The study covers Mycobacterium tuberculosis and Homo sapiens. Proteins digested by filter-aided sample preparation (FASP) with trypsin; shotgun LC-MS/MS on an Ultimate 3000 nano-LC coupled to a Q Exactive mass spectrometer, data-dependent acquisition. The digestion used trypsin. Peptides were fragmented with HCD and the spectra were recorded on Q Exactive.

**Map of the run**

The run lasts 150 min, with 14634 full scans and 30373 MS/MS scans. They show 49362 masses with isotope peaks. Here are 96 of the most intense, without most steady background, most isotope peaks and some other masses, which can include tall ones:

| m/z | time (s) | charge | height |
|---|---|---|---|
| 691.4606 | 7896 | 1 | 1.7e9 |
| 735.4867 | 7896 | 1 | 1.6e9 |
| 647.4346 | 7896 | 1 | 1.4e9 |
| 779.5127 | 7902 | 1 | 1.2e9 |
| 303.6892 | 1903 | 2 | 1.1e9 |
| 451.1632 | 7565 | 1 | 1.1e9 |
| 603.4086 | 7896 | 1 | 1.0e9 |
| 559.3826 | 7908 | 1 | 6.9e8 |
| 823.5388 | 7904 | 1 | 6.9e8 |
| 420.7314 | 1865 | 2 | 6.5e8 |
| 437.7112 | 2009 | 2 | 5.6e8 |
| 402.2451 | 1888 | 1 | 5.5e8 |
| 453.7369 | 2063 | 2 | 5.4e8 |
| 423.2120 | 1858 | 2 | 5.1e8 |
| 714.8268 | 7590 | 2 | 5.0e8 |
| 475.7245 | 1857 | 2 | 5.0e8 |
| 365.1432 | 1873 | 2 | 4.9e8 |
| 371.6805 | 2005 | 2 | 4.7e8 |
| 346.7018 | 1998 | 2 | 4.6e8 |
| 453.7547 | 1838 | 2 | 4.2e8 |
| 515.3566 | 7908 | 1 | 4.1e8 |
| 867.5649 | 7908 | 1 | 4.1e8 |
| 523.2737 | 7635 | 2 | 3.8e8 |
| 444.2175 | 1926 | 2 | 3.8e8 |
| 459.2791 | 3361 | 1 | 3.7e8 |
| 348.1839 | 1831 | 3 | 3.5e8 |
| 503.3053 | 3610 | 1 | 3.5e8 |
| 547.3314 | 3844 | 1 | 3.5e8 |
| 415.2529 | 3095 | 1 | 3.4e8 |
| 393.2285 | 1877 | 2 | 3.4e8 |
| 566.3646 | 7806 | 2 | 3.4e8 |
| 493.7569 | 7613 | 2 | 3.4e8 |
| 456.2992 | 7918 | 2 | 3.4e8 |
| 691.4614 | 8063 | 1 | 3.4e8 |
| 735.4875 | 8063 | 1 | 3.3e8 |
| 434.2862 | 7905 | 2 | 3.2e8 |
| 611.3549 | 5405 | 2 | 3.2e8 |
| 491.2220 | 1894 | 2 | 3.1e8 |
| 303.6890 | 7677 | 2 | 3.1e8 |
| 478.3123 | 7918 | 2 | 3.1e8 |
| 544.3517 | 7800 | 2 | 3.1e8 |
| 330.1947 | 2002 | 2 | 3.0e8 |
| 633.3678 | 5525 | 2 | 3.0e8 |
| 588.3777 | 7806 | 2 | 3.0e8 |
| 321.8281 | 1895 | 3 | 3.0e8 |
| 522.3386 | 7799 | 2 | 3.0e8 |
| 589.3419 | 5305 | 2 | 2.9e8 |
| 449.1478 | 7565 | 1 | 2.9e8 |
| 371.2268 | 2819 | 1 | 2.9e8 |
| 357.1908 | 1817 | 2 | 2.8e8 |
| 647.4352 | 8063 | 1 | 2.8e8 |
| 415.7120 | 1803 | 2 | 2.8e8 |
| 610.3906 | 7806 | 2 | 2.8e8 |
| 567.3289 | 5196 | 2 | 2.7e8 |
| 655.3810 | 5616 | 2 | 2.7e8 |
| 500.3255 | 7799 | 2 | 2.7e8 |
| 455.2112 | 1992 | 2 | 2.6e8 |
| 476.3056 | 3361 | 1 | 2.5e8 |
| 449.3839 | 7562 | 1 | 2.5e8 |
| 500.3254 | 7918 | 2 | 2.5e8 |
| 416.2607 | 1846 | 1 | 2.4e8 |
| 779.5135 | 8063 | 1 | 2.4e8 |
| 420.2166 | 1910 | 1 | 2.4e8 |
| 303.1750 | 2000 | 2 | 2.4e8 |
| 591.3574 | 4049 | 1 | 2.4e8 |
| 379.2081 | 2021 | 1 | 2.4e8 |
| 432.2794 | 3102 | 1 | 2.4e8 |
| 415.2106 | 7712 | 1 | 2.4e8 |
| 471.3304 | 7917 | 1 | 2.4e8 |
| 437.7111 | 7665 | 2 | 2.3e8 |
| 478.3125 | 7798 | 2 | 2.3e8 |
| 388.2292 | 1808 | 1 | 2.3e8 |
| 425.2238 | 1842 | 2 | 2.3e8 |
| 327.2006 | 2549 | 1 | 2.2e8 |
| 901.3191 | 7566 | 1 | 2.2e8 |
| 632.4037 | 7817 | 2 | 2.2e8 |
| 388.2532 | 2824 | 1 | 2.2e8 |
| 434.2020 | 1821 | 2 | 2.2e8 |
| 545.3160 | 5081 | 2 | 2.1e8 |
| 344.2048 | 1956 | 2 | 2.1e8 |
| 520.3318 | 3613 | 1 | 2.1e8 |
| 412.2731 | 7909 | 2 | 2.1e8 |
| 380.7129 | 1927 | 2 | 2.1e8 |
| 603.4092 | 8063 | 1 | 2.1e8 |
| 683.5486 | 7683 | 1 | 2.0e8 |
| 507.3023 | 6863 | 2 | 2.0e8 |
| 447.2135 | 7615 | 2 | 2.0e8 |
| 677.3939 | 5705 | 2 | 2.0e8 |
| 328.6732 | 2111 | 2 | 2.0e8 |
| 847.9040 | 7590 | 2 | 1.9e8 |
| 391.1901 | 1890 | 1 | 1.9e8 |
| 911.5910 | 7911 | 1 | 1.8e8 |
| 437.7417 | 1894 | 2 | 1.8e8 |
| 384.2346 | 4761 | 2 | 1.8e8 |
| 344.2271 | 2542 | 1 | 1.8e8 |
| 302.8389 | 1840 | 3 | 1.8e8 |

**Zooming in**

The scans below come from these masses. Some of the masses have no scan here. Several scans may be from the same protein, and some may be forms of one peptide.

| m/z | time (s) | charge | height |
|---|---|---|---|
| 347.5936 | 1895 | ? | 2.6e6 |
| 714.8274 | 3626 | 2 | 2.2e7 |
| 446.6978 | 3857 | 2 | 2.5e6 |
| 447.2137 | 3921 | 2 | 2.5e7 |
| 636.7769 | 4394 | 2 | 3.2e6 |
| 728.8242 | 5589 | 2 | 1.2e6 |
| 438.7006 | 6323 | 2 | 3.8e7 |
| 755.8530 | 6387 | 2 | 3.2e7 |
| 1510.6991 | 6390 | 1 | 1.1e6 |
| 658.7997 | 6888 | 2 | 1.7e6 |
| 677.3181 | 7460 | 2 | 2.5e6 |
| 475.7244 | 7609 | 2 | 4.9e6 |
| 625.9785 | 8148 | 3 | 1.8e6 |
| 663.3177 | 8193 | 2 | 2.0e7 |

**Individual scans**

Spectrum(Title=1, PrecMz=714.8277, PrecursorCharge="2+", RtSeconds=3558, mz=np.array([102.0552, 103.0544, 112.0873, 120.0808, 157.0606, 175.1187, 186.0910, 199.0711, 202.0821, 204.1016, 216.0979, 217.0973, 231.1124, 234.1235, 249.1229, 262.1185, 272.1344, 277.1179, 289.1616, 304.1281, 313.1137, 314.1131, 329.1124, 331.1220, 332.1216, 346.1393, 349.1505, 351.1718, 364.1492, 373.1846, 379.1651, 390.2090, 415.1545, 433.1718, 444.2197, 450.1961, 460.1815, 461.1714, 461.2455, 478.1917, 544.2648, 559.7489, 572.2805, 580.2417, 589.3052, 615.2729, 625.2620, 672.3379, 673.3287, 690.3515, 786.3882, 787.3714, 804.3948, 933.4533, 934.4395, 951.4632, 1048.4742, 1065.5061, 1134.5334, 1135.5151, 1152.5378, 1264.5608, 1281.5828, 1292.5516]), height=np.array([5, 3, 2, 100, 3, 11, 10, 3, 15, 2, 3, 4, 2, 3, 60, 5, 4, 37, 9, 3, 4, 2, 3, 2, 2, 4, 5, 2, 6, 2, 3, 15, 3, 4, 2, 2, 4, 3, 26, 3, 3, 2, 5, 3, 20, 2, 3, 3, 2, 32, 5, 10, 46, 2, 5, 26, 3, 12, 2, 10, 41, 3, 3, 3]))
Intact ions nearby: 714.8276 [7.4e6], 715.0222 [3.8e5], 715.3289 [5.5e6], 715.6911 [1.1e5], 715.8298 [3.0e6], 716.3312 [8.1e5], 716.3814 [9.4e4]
Assignments: 102.0552 Imm-E, 112.0873 Imm-R-NH3, 120.0808 Imm-F, 175.1187 y1+, 202.0821 SN internal, 216.0979 NT internal, 234.1235 NF-CO internal, 249.1229 a2+, 262.1185 NF internal, 272.1344 y2-NH3+, 277.1179 b2+, 289.1616 y2+, 313.1137 ESN-H2O internal, 331.1220 ESN internal, 346.1393 b3-H2O+, 349.1505 SNF internal, 364.1492 b3+, 373.1846 y3-NH3+, 390.2090 y3+, 444.2197 y4-NH3+, 450.1961 a4+, 460.1815 b4-H2O+, 461.2455 y4+, 478.1917 b4+, 572.2805 y5-NH3+, 589.3052 y5+, 625.2620 b5+, 672.3379 y6-H2O+, 673.3287 y6-NH3+, 690.3515 y6+, 786.3882 y7-H2O+, 787.3714 y7-NH3+, 804.3948 y7+, 933.4533 y8-H2O+, 934.4395 y8-NH3+, 951.4632 y8+, 1048.4742 y9-NH3+, 1065.5061 y9+, 1134.5334 y10-H2O+, 1135.5151 y10-NH3+, 1152.5378 y10+, 1264.5608 y11-NH3+, 1281.5828 y11+
Peptide call: FESNFNTQATNR
Conf.: 0.99
Protein: Lysozyme C (LYZ, P00698, Gallus gallus), a common contaminant

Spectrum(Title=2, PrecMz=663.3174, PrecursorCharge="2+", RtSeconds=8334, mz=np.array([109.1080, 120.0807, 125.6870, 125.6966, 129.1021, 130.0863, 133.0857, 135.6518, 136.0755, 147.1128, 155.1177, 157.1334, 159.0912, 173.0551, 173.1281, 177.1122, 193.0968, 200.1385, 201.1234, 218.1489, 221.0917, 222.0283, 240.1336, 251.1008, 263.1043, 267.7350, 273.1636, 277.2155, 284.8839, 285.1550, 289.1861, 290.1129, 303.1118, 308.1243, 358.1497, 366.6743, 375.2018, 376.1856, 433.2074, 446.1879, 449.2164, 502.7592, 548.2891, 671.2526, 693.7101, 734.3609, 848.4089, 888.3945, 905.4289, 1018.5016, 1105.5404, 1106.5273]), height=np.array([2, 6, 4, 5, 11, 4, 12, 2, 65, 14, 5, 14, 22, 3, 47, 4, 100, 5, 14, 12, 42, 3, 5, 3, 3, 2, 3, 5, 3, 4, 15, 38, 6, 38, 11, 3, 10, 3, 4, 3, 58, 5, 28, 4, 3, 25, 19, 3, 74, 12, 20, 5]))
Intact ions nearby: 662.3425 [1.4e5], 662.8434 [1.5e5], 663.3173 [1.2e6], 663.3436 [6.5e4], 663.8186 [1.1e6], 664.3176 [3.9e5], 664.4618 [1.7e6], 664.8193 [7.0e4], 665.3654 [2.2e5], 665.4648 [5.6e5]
Assignments: 129.1021 y1-H2O+, 130.0863 y1-NH3+, 136.0755 Imm-Y, 147.1128 y1+, 159.0912 Imm-W, 193.0968 a2+, 200.1385 y2-H2O+, 201.1234 y2-NH3+, 218.1489 y2+, 221.0917 b2+, 251.1008 YS internal, 285.1550 LGN internal, 289.1861 y3+, 290.1129 b3-H2O+, 303.1118 C(cam)AA internal, 308.1243 b3+, 358.1497 GNW internal, 446.1879 WVC(cam) internal, 449.2164 y4+, 548.2891 y5+, 734.3609 y6+, 848.4089 y7+, 888.3945 y8-NH3+, 905.4289 y8+, 1018.5016 y9+, 1105.5404 y10+
Peptide call: GYSLGNWVC(cam)AAK
Conf.: 0.99
Protein: Lysozyme C (LYZ, P00698, Gallus gallus), a common contaminant

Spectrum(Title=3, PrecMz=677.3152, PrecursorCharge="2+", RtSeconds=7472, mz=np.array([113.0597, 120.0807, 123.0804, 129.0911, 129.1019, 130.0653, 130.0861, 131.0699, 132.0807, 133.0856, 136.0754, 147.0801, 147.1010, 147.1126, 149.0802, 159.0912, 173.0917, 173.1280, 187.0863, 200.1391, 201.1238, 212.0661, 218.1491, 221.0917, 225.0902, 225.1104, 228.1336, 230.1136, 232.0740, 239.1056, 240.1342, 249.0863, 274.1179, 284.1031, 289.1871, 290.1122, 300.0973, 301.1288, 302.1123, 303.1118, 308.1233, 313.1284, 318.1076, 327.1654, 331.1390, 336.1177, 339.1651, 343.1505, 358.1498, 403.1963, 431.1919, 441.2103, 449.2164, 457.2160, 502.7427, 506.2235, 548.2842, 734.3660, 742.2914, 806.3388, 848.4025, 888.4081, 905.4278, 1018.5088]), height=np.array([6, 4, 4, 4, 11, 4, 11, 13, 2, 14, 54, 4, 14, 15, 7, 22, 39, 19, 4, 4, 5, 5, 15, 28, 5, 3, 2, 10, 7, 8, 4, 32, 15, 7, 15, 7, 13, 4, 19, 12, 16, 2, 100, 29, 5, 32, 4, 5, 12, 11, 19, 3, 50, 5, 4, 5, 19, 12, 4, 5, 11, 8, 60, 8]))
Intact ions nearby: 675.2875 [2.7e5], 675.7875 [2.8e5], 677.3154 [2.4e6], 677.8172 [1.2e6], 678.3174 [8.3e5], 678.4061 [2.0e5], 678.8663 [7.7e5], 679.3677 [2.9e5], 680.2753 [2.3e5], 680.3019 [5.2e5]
Against scan 2, this peptide measures about 28.00 Da heavier. Recurring here: scan 2's y1+, y2+, y3+, y4+, y5+, y6+, y7+ and y9+. Shifted by that mass: that scan's b2+ to 249.0863, b3+ to 336.1177.
Assignments: 129.1019 y1-H2O+, 130.0861 y1-NH3+, 136.0754 Imm-Y, 147.1126 y1+, 159.0912 Imm-W, 200.1391 y2-H2O+, 201.1238 y2-NH3+, 218.1491 y2+, 221.0917 a2+, 232.0740 C(cam)A internal, 249.0863 b2+, 289.1871 y3+, 301.1288 NW internal, 303.1118 C(cam)AA internal, 308.1233 a3+, 318.1076 b3-H2O+, 336.1177 b3+, 358.1498 GNW internal, 431.1919 b4-H2O+, 449.2164 y4+, 457.2160 GNWV internal, 506.2235 b5+, 548.2842 y5+, 734.3660 y6+, 806.3388 b7+, 848.4025 y7+, 888.4081 y8-NH3+, 1018.5088 y9+
Peptide call: (fo)-GYSLGNWVC(cam)AAK
Conf.: 0.85
Protein: Lysozyme C (LYZ, P00698, Gallus gallus), a common contaminant

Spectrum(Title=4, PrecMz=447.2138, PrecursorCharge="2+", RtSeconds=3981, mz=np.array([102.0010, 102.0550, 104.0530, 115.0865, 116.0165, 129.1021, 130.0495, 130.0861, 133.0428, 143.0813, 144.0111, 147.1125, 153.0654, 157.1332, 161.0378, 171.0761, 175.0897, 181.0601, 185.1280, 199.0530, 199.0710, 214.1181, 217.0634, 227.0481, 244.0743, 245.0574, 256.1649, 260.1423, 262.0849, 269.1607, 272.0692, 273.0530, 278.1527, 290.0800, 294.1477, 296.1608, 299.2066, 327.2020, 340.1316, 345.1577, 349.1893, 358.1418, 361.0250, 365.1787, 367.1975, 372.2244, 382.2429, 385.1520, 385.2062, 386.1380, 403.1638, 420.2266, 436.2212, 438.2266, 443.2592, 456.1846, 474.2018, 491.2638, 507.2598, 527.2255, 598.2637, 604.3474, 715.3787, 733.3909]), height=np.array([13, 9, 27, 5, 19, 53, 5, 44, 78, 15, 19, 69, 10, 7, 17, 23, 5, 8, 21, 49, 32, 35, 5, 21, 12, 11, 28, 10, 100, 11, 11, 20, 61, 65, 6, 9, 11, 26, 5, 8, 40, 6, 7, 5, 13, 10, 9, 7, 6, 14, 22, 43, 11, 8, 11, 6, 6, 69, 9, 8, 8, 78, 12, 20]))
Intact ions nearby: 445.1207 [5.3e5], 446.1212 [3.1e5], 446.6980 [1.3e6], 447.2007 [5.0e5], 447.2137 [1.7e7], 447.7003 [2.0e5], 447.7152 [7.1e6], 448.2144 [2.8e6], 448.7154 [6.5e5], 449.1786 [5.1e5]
Assignments: 102.0550 Imm-E, 104.0530 Imm-M, 115.0865 AA-CO internal, 129.1021 y1-H2O+, 130.0861 y1-NH3+, 133.0428 a1+, 143.0813 AA internal, 147.1125 y1+, 157.1332 LA-CO internal, 185.1280 LA internal, 214.1181 AAA internal, 256.1649 LAA internal, 260.1423 y2-H2O+, 262.0849 a2+, 272.0692 b2-H2O+, 278.1527 y2+, 290.0800 b2+, 327.2020 LAAA internal, 345.1577 AAAM internal, 349.1893 y3+, 367.1975 y7++, 385.1520 b3-H2O+, 385.2062 ELAA internal, 403.1638 b3+, 420.2266 y4+, 474.2018 b4+, 491.2638 y5+, 527.2255 b5-H2O+, 598.2637 b6-H2O+, 604.3474 y6+, 715.3787 y7-H2O+, 733.3909 y7+
Peptide call: C(cam)ELAAAMK
Conf.: 0.99
Protein: Lysozyme C (LYZ, P00698, Gallus gallus), a common contaminant

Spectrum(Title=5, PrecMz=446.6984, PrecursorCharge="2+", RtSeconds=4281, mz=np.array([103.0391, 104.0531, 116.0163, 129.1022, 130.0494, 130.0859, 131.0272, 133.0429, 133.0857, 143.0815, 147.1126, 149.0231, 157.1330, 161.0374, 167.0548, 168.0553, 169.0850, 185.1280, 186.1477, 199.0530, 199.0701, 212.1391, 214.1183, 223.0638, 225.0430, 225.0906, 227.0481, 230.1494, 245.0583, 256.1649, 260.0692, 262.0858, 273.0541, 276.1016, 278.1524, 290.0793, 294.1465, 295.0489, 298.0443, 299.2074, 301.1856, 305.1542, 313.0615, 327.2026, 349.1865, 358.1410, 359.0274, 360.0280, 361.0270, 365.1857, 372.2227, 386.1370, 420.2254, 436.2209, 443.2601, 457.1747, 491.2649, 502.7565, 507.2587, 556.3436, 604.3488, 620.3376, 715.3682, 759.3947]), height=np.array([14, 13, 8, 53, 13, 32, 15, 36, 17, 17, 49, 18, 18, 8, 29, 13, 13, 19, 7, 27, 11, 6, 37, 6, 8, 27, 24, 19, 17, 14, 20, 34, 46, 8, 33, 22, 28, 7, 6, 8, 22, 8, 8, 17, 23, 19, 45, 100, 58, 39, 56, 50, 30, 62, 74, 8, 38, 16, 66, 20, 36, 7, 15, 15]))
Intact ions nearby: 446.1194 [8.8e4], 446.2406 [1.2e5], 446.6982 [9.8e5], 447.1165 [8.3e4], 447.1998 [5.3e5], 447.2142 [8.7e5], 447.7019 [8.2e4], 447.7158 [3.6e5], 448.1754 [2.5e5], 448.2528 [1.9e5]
Assignments: 104.0531 Imm-M, 116.0163 a1+, 129.1022 y1-H2O+, 130.0859 y1-NH3+, 147.1126 y1+, 214.1183 AAA internal, 230.1494 y2-CH4SO+, 245.0583 a2+, 256.1649 LAA internal, 273.0541 b2+, 294.1465 y2+, 301.1856 y3-CH4SO+, 327.2026 LAAA internal, 358.1410 a3+, 365.1857 y3+, 372.2227 y4-CH4SO+, 386.1370 b3+, 436.2209 y4+, 443.2601 y5-CH4SO+, 457.1747 b4+, 507.2587 y5+, 556.3436 y6-CH4SO+, 620.3376 y6+
Peptide call: C(pyrocam)ELAAAM(ox)K
Conf.: 0.75
Protein: Lysozyme C (LYZ, P00698, Gallus gallus), a common contaminant, if the peptide is right

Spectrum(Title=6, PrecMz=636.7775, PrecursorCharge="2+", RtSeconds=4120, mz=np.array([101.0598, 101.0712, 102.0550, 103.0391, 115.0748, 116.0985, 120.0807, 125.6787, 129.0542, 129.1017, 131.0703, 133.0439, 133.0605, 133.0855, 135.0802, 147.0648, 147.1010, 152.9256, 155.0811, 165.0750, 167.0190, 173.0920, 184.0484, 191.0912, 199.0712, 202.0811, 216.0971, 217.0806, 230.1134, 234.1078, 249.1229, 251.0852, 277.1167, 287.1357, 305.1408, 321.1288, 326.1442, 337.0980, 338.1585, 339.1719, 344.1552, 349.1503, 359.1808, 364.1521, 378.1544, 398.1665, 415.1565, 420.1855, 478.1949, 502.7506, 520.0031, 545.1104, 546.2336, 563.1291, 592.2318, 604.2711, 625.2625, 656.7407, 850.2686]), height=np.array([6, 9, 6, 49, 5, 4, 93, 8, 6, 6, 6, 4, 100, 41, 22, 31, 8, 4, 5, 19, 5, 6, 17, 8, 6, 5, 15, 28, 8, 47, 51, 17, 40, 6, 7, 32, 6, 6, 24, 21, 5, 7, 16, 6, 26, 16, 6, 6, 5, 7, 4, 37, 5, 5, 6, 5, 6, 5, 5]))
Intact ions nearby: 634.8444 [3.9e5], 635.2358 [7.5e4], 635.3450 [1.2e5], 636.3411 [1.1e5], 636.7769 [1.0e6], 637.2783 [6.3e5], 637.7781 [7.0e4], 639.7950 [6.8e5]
Compared with scan 1, this peptide measures about 156.10 Da lighter. Shared peaks include that scan's b2+, b3+, b4+ and b5+. Moved by the same mass: scan 1's y2+ to 133.0605 (y1+ here), y3+ to 234.1078 (y2+ here), y4+ to 305.1408 (y3+ here).
Assignments: 101.0712 Imm-Q, 102.0550 Imm-E, 120.0807 Imm-F, 133.0605 y1+, 155.0811 AT-H2O internal, 173.0920 AT internal, 202.0811 SN internal, 216.0971 y2-H2O+, 217.0806 y2-NH3+, 230.1134 TQ internal, 234.1078 y2+, 249.1229 a2+, 277.1167 b2+, 287.1357 y3-H2O+, 305.1408 y3+, 326.1442 NTQ-H2O internal, 344.1552 NTQ internal, 349.1503 SNF internal, 364.1521 b3+, 478.1949 b4+, 625.2625 b5+
Peptide call: FESNFNTQATN
Conf.: 0.99
Protein: Lysozyme C (LYZ, P00698, Gallus gallus), a common contaminant

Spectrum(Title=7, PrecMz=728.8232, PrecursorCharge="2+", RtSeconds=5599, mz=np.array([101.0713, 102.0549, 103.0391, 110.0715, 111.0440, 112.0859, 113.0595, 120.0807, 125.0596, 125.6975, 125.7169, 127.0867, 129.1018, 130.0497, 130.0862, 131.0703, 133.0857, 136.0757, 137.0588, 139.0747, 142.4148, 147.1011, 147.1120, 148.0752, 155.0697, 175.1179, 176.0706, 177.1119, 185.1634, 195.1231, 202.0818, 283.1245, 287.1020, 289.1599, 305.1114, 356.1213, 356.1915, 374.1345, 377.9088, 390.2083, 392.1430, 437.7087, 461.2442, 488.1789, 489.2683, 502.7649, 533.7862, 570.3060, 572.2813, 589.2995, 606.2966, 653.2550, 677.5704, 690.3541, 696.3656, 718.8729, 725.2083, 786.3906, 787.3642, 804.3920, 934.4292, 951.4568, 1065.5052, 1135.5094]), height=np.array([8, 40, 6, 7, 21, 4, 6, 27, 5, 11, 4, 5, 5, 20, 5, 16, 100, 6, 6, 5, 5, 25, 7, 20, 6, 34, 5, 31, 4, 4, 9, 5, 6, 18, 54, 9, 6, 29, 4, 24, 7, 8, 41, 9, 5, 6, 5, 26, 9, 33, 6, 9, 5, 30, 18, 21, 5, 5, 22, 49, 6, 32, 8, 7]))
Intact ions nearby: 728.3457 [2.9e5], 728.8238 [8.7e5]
Relative to scan 1, this peptide measures about 27.99 Da heavier. The peaks in common include that scan's y2+, y3+, y4+, y5+, y6+, y7+, y8+ and y9+. Moved by the same mass: scan 1's b2+ to 305.1114, b3+ to 392.1430, b5+ to 653.2550.
Assignments: 101.0713 Imm-Q, 102.0549 Imm-E, 112.0859 Imm-R-NH3, 120.0807 Imm-F, 148.0752 a1+, 175.1179 y1+, 176.0706 b1+, 202.0818 SN internal, 287.1020 b2-H2O+, 289.1599 y2+, 305.1114 b2+, 374.1345 b3-H2O+, 390.2083 y3+, 392.1430 b3+, 461.2442 y4+, 488.1789 b4-H2O+, 572.2813 y5-NH3+, 589.2995 y5+, 653.2550 b5+, 690.3541 y6+, 786.3906 y7-H2O+, 787.3642 y7-NH3+, 804.3920 y7+, 934.4292 y8-NH3+, 951.4568 y8+, 1065.5052 y9+, 1135.5094 y10-NH3+
Peptide call: (fo)-FESNFNTQATNR
Conf.: 0.90
Protein: Lysozyme C (LYZ, P00698, Gallus gallus), a common contaminant

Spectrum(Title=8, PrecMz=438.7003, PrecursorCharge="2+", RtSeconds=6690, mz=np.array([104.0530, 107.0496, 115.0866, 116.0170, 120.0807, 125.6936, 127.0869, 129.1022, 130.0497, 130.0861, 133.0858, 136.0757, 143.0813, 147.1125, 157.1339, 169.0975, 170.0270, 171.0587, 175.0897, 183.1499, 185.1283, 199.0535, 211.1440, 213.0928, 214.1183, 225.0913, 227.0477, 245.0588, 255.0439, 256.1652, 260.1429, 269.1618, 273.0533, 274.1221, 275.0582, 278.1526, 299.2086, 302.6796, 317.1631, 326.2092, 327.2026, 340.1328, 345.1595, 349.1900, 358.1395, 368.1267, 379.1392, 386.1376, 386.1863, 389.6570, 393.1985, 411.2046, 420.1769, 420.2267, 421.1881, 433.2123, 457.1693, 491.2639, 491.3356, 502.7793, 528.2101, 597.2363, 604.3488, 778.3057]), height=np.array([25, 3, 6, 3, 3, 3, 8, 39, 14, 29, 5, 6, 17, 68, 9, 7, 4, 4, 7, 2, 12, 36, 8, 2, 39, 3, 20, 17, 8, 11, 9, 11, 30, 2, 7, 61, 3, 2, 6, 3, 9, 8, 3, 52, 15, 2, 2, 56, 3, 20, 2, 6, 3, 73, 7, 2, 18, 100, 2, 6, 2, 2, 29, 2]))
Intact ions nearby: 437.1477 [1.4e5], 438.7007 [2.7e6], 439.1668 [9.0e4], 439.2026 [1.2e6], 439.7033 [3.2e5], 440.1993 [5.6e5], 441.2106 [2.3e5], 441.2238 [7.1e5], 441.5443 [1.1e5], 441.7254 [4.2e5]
Compared with scan 4, this peptide measures about 17.03 Da lighter. The peaks in common include scan 4's y1+, y2+, y3+, y4+, y5+ and y6+. Shifted by that mass: scan 4's b2+ to 273.0533, b3+ to 386.1376, b4+ to 457.1693.
Assignments: 104.0530 Imm-M, 115.0866 AA-CO internal, 116.0170 a1+, 129.1022 y1-H2O+, 130.0861 y1-NH3+, 143.0813 AA internal, 147.1125 y1+, 157.1339 LA-CO internal, 185.1283 LA internal, 214.1183 AAA internal, 245.0588 a2+, 255.0439 b2-H2O+, 256.1652 LAA internal, 260.1429 y2-H2O+, 273.0533 b2+, 274.1221 AAM internal, 278.1526 y2+, 302.6796 y6++, 327.2026 LAAA internal, 345.1595 AAAM internal, 349.1900 y3+, 358.1395 a3+, 368.1267 b3-H2O+, 386.1376 b3+, 420.2267 y4+, 457.1693 b4+, 491.2639 y5+, 528.2101 b5+, 604.3488 y6+
Peptide call: C(pyrocam)ELAAAMK
Conf.: 0.75
Protein: Lysozyme C (LYZ, P00698, Gallus gallus), a common contaminant, if the peptide is right

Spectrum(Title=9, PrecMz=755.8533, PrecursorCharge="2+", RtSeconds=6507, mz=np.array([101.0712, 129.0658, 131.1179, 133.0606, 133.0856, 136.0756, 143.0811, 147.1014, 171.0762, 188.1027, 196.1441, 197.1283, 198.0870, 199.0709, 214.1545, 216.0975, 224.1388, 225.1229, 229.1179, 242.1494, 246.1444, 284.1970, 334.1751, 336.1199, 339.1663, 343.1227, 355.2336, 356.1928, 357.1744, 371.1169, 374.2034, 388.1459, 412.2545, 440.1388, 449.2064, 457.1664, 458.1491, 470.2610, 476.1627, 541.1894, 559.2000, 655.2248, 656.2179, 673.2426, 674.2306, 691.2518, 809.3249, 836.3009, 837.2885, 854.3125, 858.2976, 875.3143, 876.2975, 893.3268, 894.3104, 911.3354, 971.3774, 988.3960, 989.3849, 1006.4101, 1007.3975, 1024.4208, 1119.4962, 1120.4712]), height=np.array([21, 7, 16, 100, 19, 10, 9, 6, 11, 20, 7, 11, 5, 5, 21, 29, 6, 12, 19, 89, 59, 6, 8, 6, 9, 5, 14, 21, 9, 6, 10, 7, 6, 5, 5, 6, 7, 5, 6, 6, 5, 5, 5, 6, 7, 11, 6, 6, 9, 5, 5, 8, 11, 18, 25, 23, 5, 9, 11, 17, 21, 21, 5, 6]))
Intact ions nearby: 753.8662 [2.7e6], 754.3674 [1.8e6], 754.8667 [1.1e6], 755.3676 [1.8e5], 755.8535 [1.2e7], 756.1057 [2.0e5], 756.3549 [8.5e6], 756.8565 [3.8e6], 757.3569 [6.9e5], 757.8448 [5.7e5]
Assignments: 101.0712 Imm-Q, 133.0606 y1+, 136.0756 Imm-Y, 188.1027 a2+, 198.0870 b2-H2O+, 199.0709 b2-NH3+, 214.1545 LQ-CO internal, 216.0975 b2+, 229.1179 y2-NH3+, 242.1494 LQ internal, 246.1444 y2+, 284.1970 GIL internal, 334.1751 YGI internal, 336.1199 DYG internal, 355.2336 ILQ internal, 356.1928 y3-H2O+, 357.1744 y3-NH3+, 371.1169 b4-NH3+, 374.2034 y3+, 388.1459 b4+, 412.2545 GILQ internal, 457.1664 b5-H2O+, 458.1491 b5-NH3+, 470.2610 y4-NH3+, 559.2000 b6-NH3+, 673.2426 b7-H2O+, 674.2306 b7-NH3+, 691.2518 b7+, 836.3009 b8-H2O+, 837.2885 b8-NH3+, 854.3125 b8+, 893.3268 b9-H2O+, 894.3104 b9-NH3+, 911.3354 b9+, 1006.4101 b10-H2O+, 1007.3975 b10-NH3+, 1024.4208 b10+, 1119.4962 b11-H2O+, 1120.4712 b11-NH3+
Peptide call: NTDGSTDYGILQIN
Conf.: 0.99
Protein: Lysozyme C (LYZ, P00698, Gallus gallus), a common contaminant

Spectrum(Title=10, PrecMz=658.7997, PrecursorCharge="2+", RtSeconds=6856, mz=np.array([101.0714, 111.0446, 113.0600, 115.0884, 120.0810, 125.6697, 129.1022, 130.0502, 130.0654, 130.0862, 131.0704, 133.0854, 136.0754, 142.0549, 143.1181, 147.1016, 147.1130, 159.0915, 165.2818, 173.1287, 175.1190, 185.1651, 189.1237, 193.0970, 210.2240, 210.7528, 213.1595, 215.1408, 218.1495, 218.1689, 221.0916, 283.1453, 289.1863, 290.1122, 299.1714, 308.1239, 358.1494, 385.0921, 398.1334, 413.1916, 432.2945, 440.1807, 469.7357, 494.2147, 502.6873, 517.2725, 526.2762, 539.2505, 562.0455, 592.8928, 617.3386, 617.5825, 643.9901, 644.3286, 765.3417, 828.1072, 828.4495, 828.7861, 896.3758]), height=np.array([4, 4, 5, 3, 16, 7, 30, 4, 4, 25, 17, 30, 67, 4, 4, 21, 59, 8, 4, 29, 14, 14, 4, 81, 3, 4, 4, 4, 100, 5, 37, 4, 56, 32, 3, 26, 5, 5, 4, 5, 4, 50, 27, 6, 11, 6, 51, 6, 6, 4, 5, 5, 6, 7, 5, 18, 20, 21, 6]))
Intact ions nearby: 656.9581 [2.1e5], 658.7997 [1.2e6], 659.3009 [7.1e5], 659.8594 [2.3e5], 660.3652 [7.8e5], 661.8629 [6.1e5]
Compared with scan 2, the neutral mass is about 9.04 Da lighter. Shared peaks include that scan's b2+, b3+, y1+, y2+ and y3+. Shifted by that mass: that scan's y4+ to 440.1807, y5+ to 539.2505.
Assignments: 129.1022 y1-H2O+, 130.0862 y1-NH3+, 136.0754 Imm-Y, 147.1130 y1+, 159.0915 Imm-W, 193.0970 a2+, 218.1495 y2+, 221.0916 b2+, 289.1863 y3+, 290.1122 b3-H2O+, 308.1239 b3+, 358.1494 GNW internal, 440.1807 y4+, 539.2505 y5+
Peptide call: GYSLGNWVC(triox)AAK
Conf.: 0.90
Protein: Lysozyme C (LYZ, P00698, Gallus gallus), a common contaminant

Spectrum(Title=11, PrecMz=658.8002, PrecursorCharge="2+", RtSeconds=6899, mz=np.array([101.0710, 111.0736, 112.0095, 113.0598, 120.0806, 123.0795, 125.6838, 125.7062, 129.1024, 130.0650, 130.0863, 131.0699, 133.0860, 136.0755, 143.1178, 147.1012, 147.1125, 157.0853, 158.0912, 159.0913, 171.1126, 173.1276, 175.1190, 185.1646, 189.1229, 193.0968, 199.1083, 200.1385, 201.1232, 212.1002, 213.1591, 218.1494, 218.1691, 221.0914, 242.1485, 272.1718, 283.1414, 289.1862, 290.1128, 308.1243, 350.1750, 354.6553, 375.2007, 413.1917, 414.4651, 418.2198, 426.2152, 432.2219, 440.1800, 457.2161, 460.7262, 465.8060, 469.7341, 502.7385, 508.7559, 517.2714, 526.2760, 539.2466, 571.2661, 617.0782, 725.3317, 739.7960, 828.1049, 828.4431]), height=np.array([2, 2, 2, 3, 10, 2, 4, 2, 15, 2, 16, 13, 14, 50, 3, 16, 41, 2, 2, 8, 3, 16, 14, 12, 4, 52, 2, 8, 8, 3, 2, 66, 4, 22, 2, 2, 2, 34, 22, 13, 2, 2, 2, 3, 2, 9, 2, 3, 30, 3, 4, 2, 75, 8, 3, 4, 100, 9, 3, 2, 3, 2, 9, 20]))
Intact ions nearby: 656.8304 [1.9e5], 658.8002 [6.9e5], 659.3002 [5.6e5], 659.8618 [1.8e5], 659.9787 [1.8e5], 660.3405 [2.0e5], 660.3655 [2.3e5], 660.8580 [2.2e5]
The same precursor as scan 10. Shared peaks include scan 10's b2+, b3+, y1+, y2+, y3+, y4+ and y5+.
Assignments: 129.1024 y1-H2O+, 130.0863 y1-NH3+, 136.0755 Imm-Y, 143.1178 LG-CO internal, 147.1125 y1+, 159.0913 Imm-W, 171.1126 LG internal, 193.0968 a2+, 200.1385 y2-H2O+, 201.1232 y2-NH3+, 218.1494 y2+, 221.0914 b2+, 289.1862 y3+, 290.1128 b3-H2O+, 308.1243 b3+, 354.6553 y6-NH3++, 440.1800 y4+, 457.2161 GNWV internal, 539.2466 y5+, 725.3317 y6+
Peptide call: GYSLGNWVC(triox)AAK
Conf.: 0.90
Protein: Lysozyme C (LYZ, P00698, Gallus gallus), a common contaminant

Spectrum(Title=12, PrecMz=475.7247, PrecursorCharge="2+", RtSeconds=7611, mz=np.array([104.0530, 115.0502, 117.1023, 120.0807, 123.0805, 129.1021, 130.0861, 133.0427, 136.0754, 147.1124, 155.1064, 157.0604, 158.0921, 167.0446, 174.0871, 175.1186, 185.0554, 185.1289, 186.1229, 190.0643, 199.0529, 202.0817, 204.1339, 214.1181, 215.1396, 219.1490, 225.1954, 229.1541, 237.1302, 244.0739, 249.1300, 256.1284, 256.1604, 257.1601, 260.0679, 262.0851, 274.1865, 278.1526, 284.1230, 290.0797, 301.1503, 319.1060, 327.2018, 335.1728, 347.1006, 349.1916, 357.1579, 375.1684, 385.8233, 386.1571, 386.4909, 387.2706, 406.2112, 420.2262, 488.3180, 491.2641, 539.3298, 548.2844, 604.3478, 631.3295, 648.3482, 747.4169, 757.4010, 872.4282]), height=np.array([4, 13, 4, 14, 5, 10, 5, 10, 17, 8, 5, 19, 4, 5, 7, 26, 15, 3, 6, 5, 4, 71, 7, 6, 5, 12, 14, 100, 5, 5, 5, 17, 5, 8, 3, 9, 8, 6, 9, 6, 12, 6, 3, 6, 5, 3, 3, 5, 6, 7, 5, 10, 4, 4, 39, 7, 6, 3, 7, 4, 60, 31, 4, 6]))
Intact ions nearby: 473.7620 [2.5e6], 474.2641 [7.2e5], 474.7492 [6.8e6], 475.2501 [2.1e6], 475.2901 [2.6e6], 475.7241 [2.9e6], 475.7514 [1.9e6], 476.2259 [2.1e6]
Assignments: 104.0530 Imm-M, 129.1021 y1-H2O+, 130.0861 y1-NH3+, 133.0427 Imm-C(cam), 147.1124 y1+, 190.0643 a1+, 278.1526 y2+, 319.1060 a2+, 347.1006 b2+, 349.1916 y3+, 420.2262 y4+, 491.2641 y5+, 604.3478 y6+
Peptide call: (cam)-C(cam)ELAAAMK
Conf.: 0.25
Also possible: C(cam)E(cam)LAAAMK - 0.15
Protein: Lysozyme C (LYZ, P00698, Gallus gallus), a common contaminant, if the peptide is right

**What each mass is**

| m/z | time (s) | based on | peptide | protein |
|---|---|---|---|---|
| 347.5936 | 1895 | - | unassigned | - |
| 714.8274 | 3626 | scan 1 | FESNFNTQATNR | LYZ of Gallus gallus, a contaminant |
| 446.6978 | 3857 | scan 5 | C(pyrocam)ELAAAM(ox)K (uncertain) | LYZ of Gallus gallus, a contaminant, if the peptide is right |
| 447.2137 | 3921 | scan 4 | C(cam)ELAAAMK | LYZ of Gallus gallus, a contaminant |
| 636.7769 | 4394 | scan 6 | FESNFNTQATN | LYZ of Gallus gallus, a contaminant |
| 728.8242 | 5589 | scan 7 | (fo)-FESNFNTQATNR | LYZ of Gallus gallus, a contaminant |
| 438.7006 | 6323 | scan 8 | C(pyrocam)ELAAAMK (uncertain) | LYZ of Gallus gallus, a contaminant, if the peptide is right |
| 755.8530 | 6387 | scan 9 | NTDGSTDYGILQIN | LYZ of Gallus gallus, a contaminant |
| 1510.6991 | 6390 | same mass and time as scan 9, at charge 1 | NTDGSTDYGILQIN | LYZ of Gallus gallus, a contaminant |
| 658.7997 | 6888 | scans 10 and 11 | GYSLGNWVC(triox)AAK | LYZ of Gallus gallus, a contaminant |
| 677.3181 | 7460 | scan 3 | (fo)-GYSLGNWVC(cam)AAK | LYZ of Gallus gallus, a contaminant |
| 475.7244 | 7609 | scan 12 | (cam)-C(cam)ELAAAMK (only a guess) | LYZ of Gallus gallus, a contaminant, if the peptide is right |
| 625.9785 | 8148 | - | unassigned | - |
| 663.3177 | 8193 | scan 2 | GYSLGNWVC(cam)AAK | LYZ of Gallus gallus, a contaminant |

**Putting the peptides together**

- Scans 1, 2, 3, 4, 6, 7, 9, 10 and 11: 5 peptides of Lysozyme C (LYZ, P00698, Gallus gallus), a common contaminant. These scans cover residues 24-31 and 40-77 of its 147 residues. Scans 5, 8 and 12 may belong here too.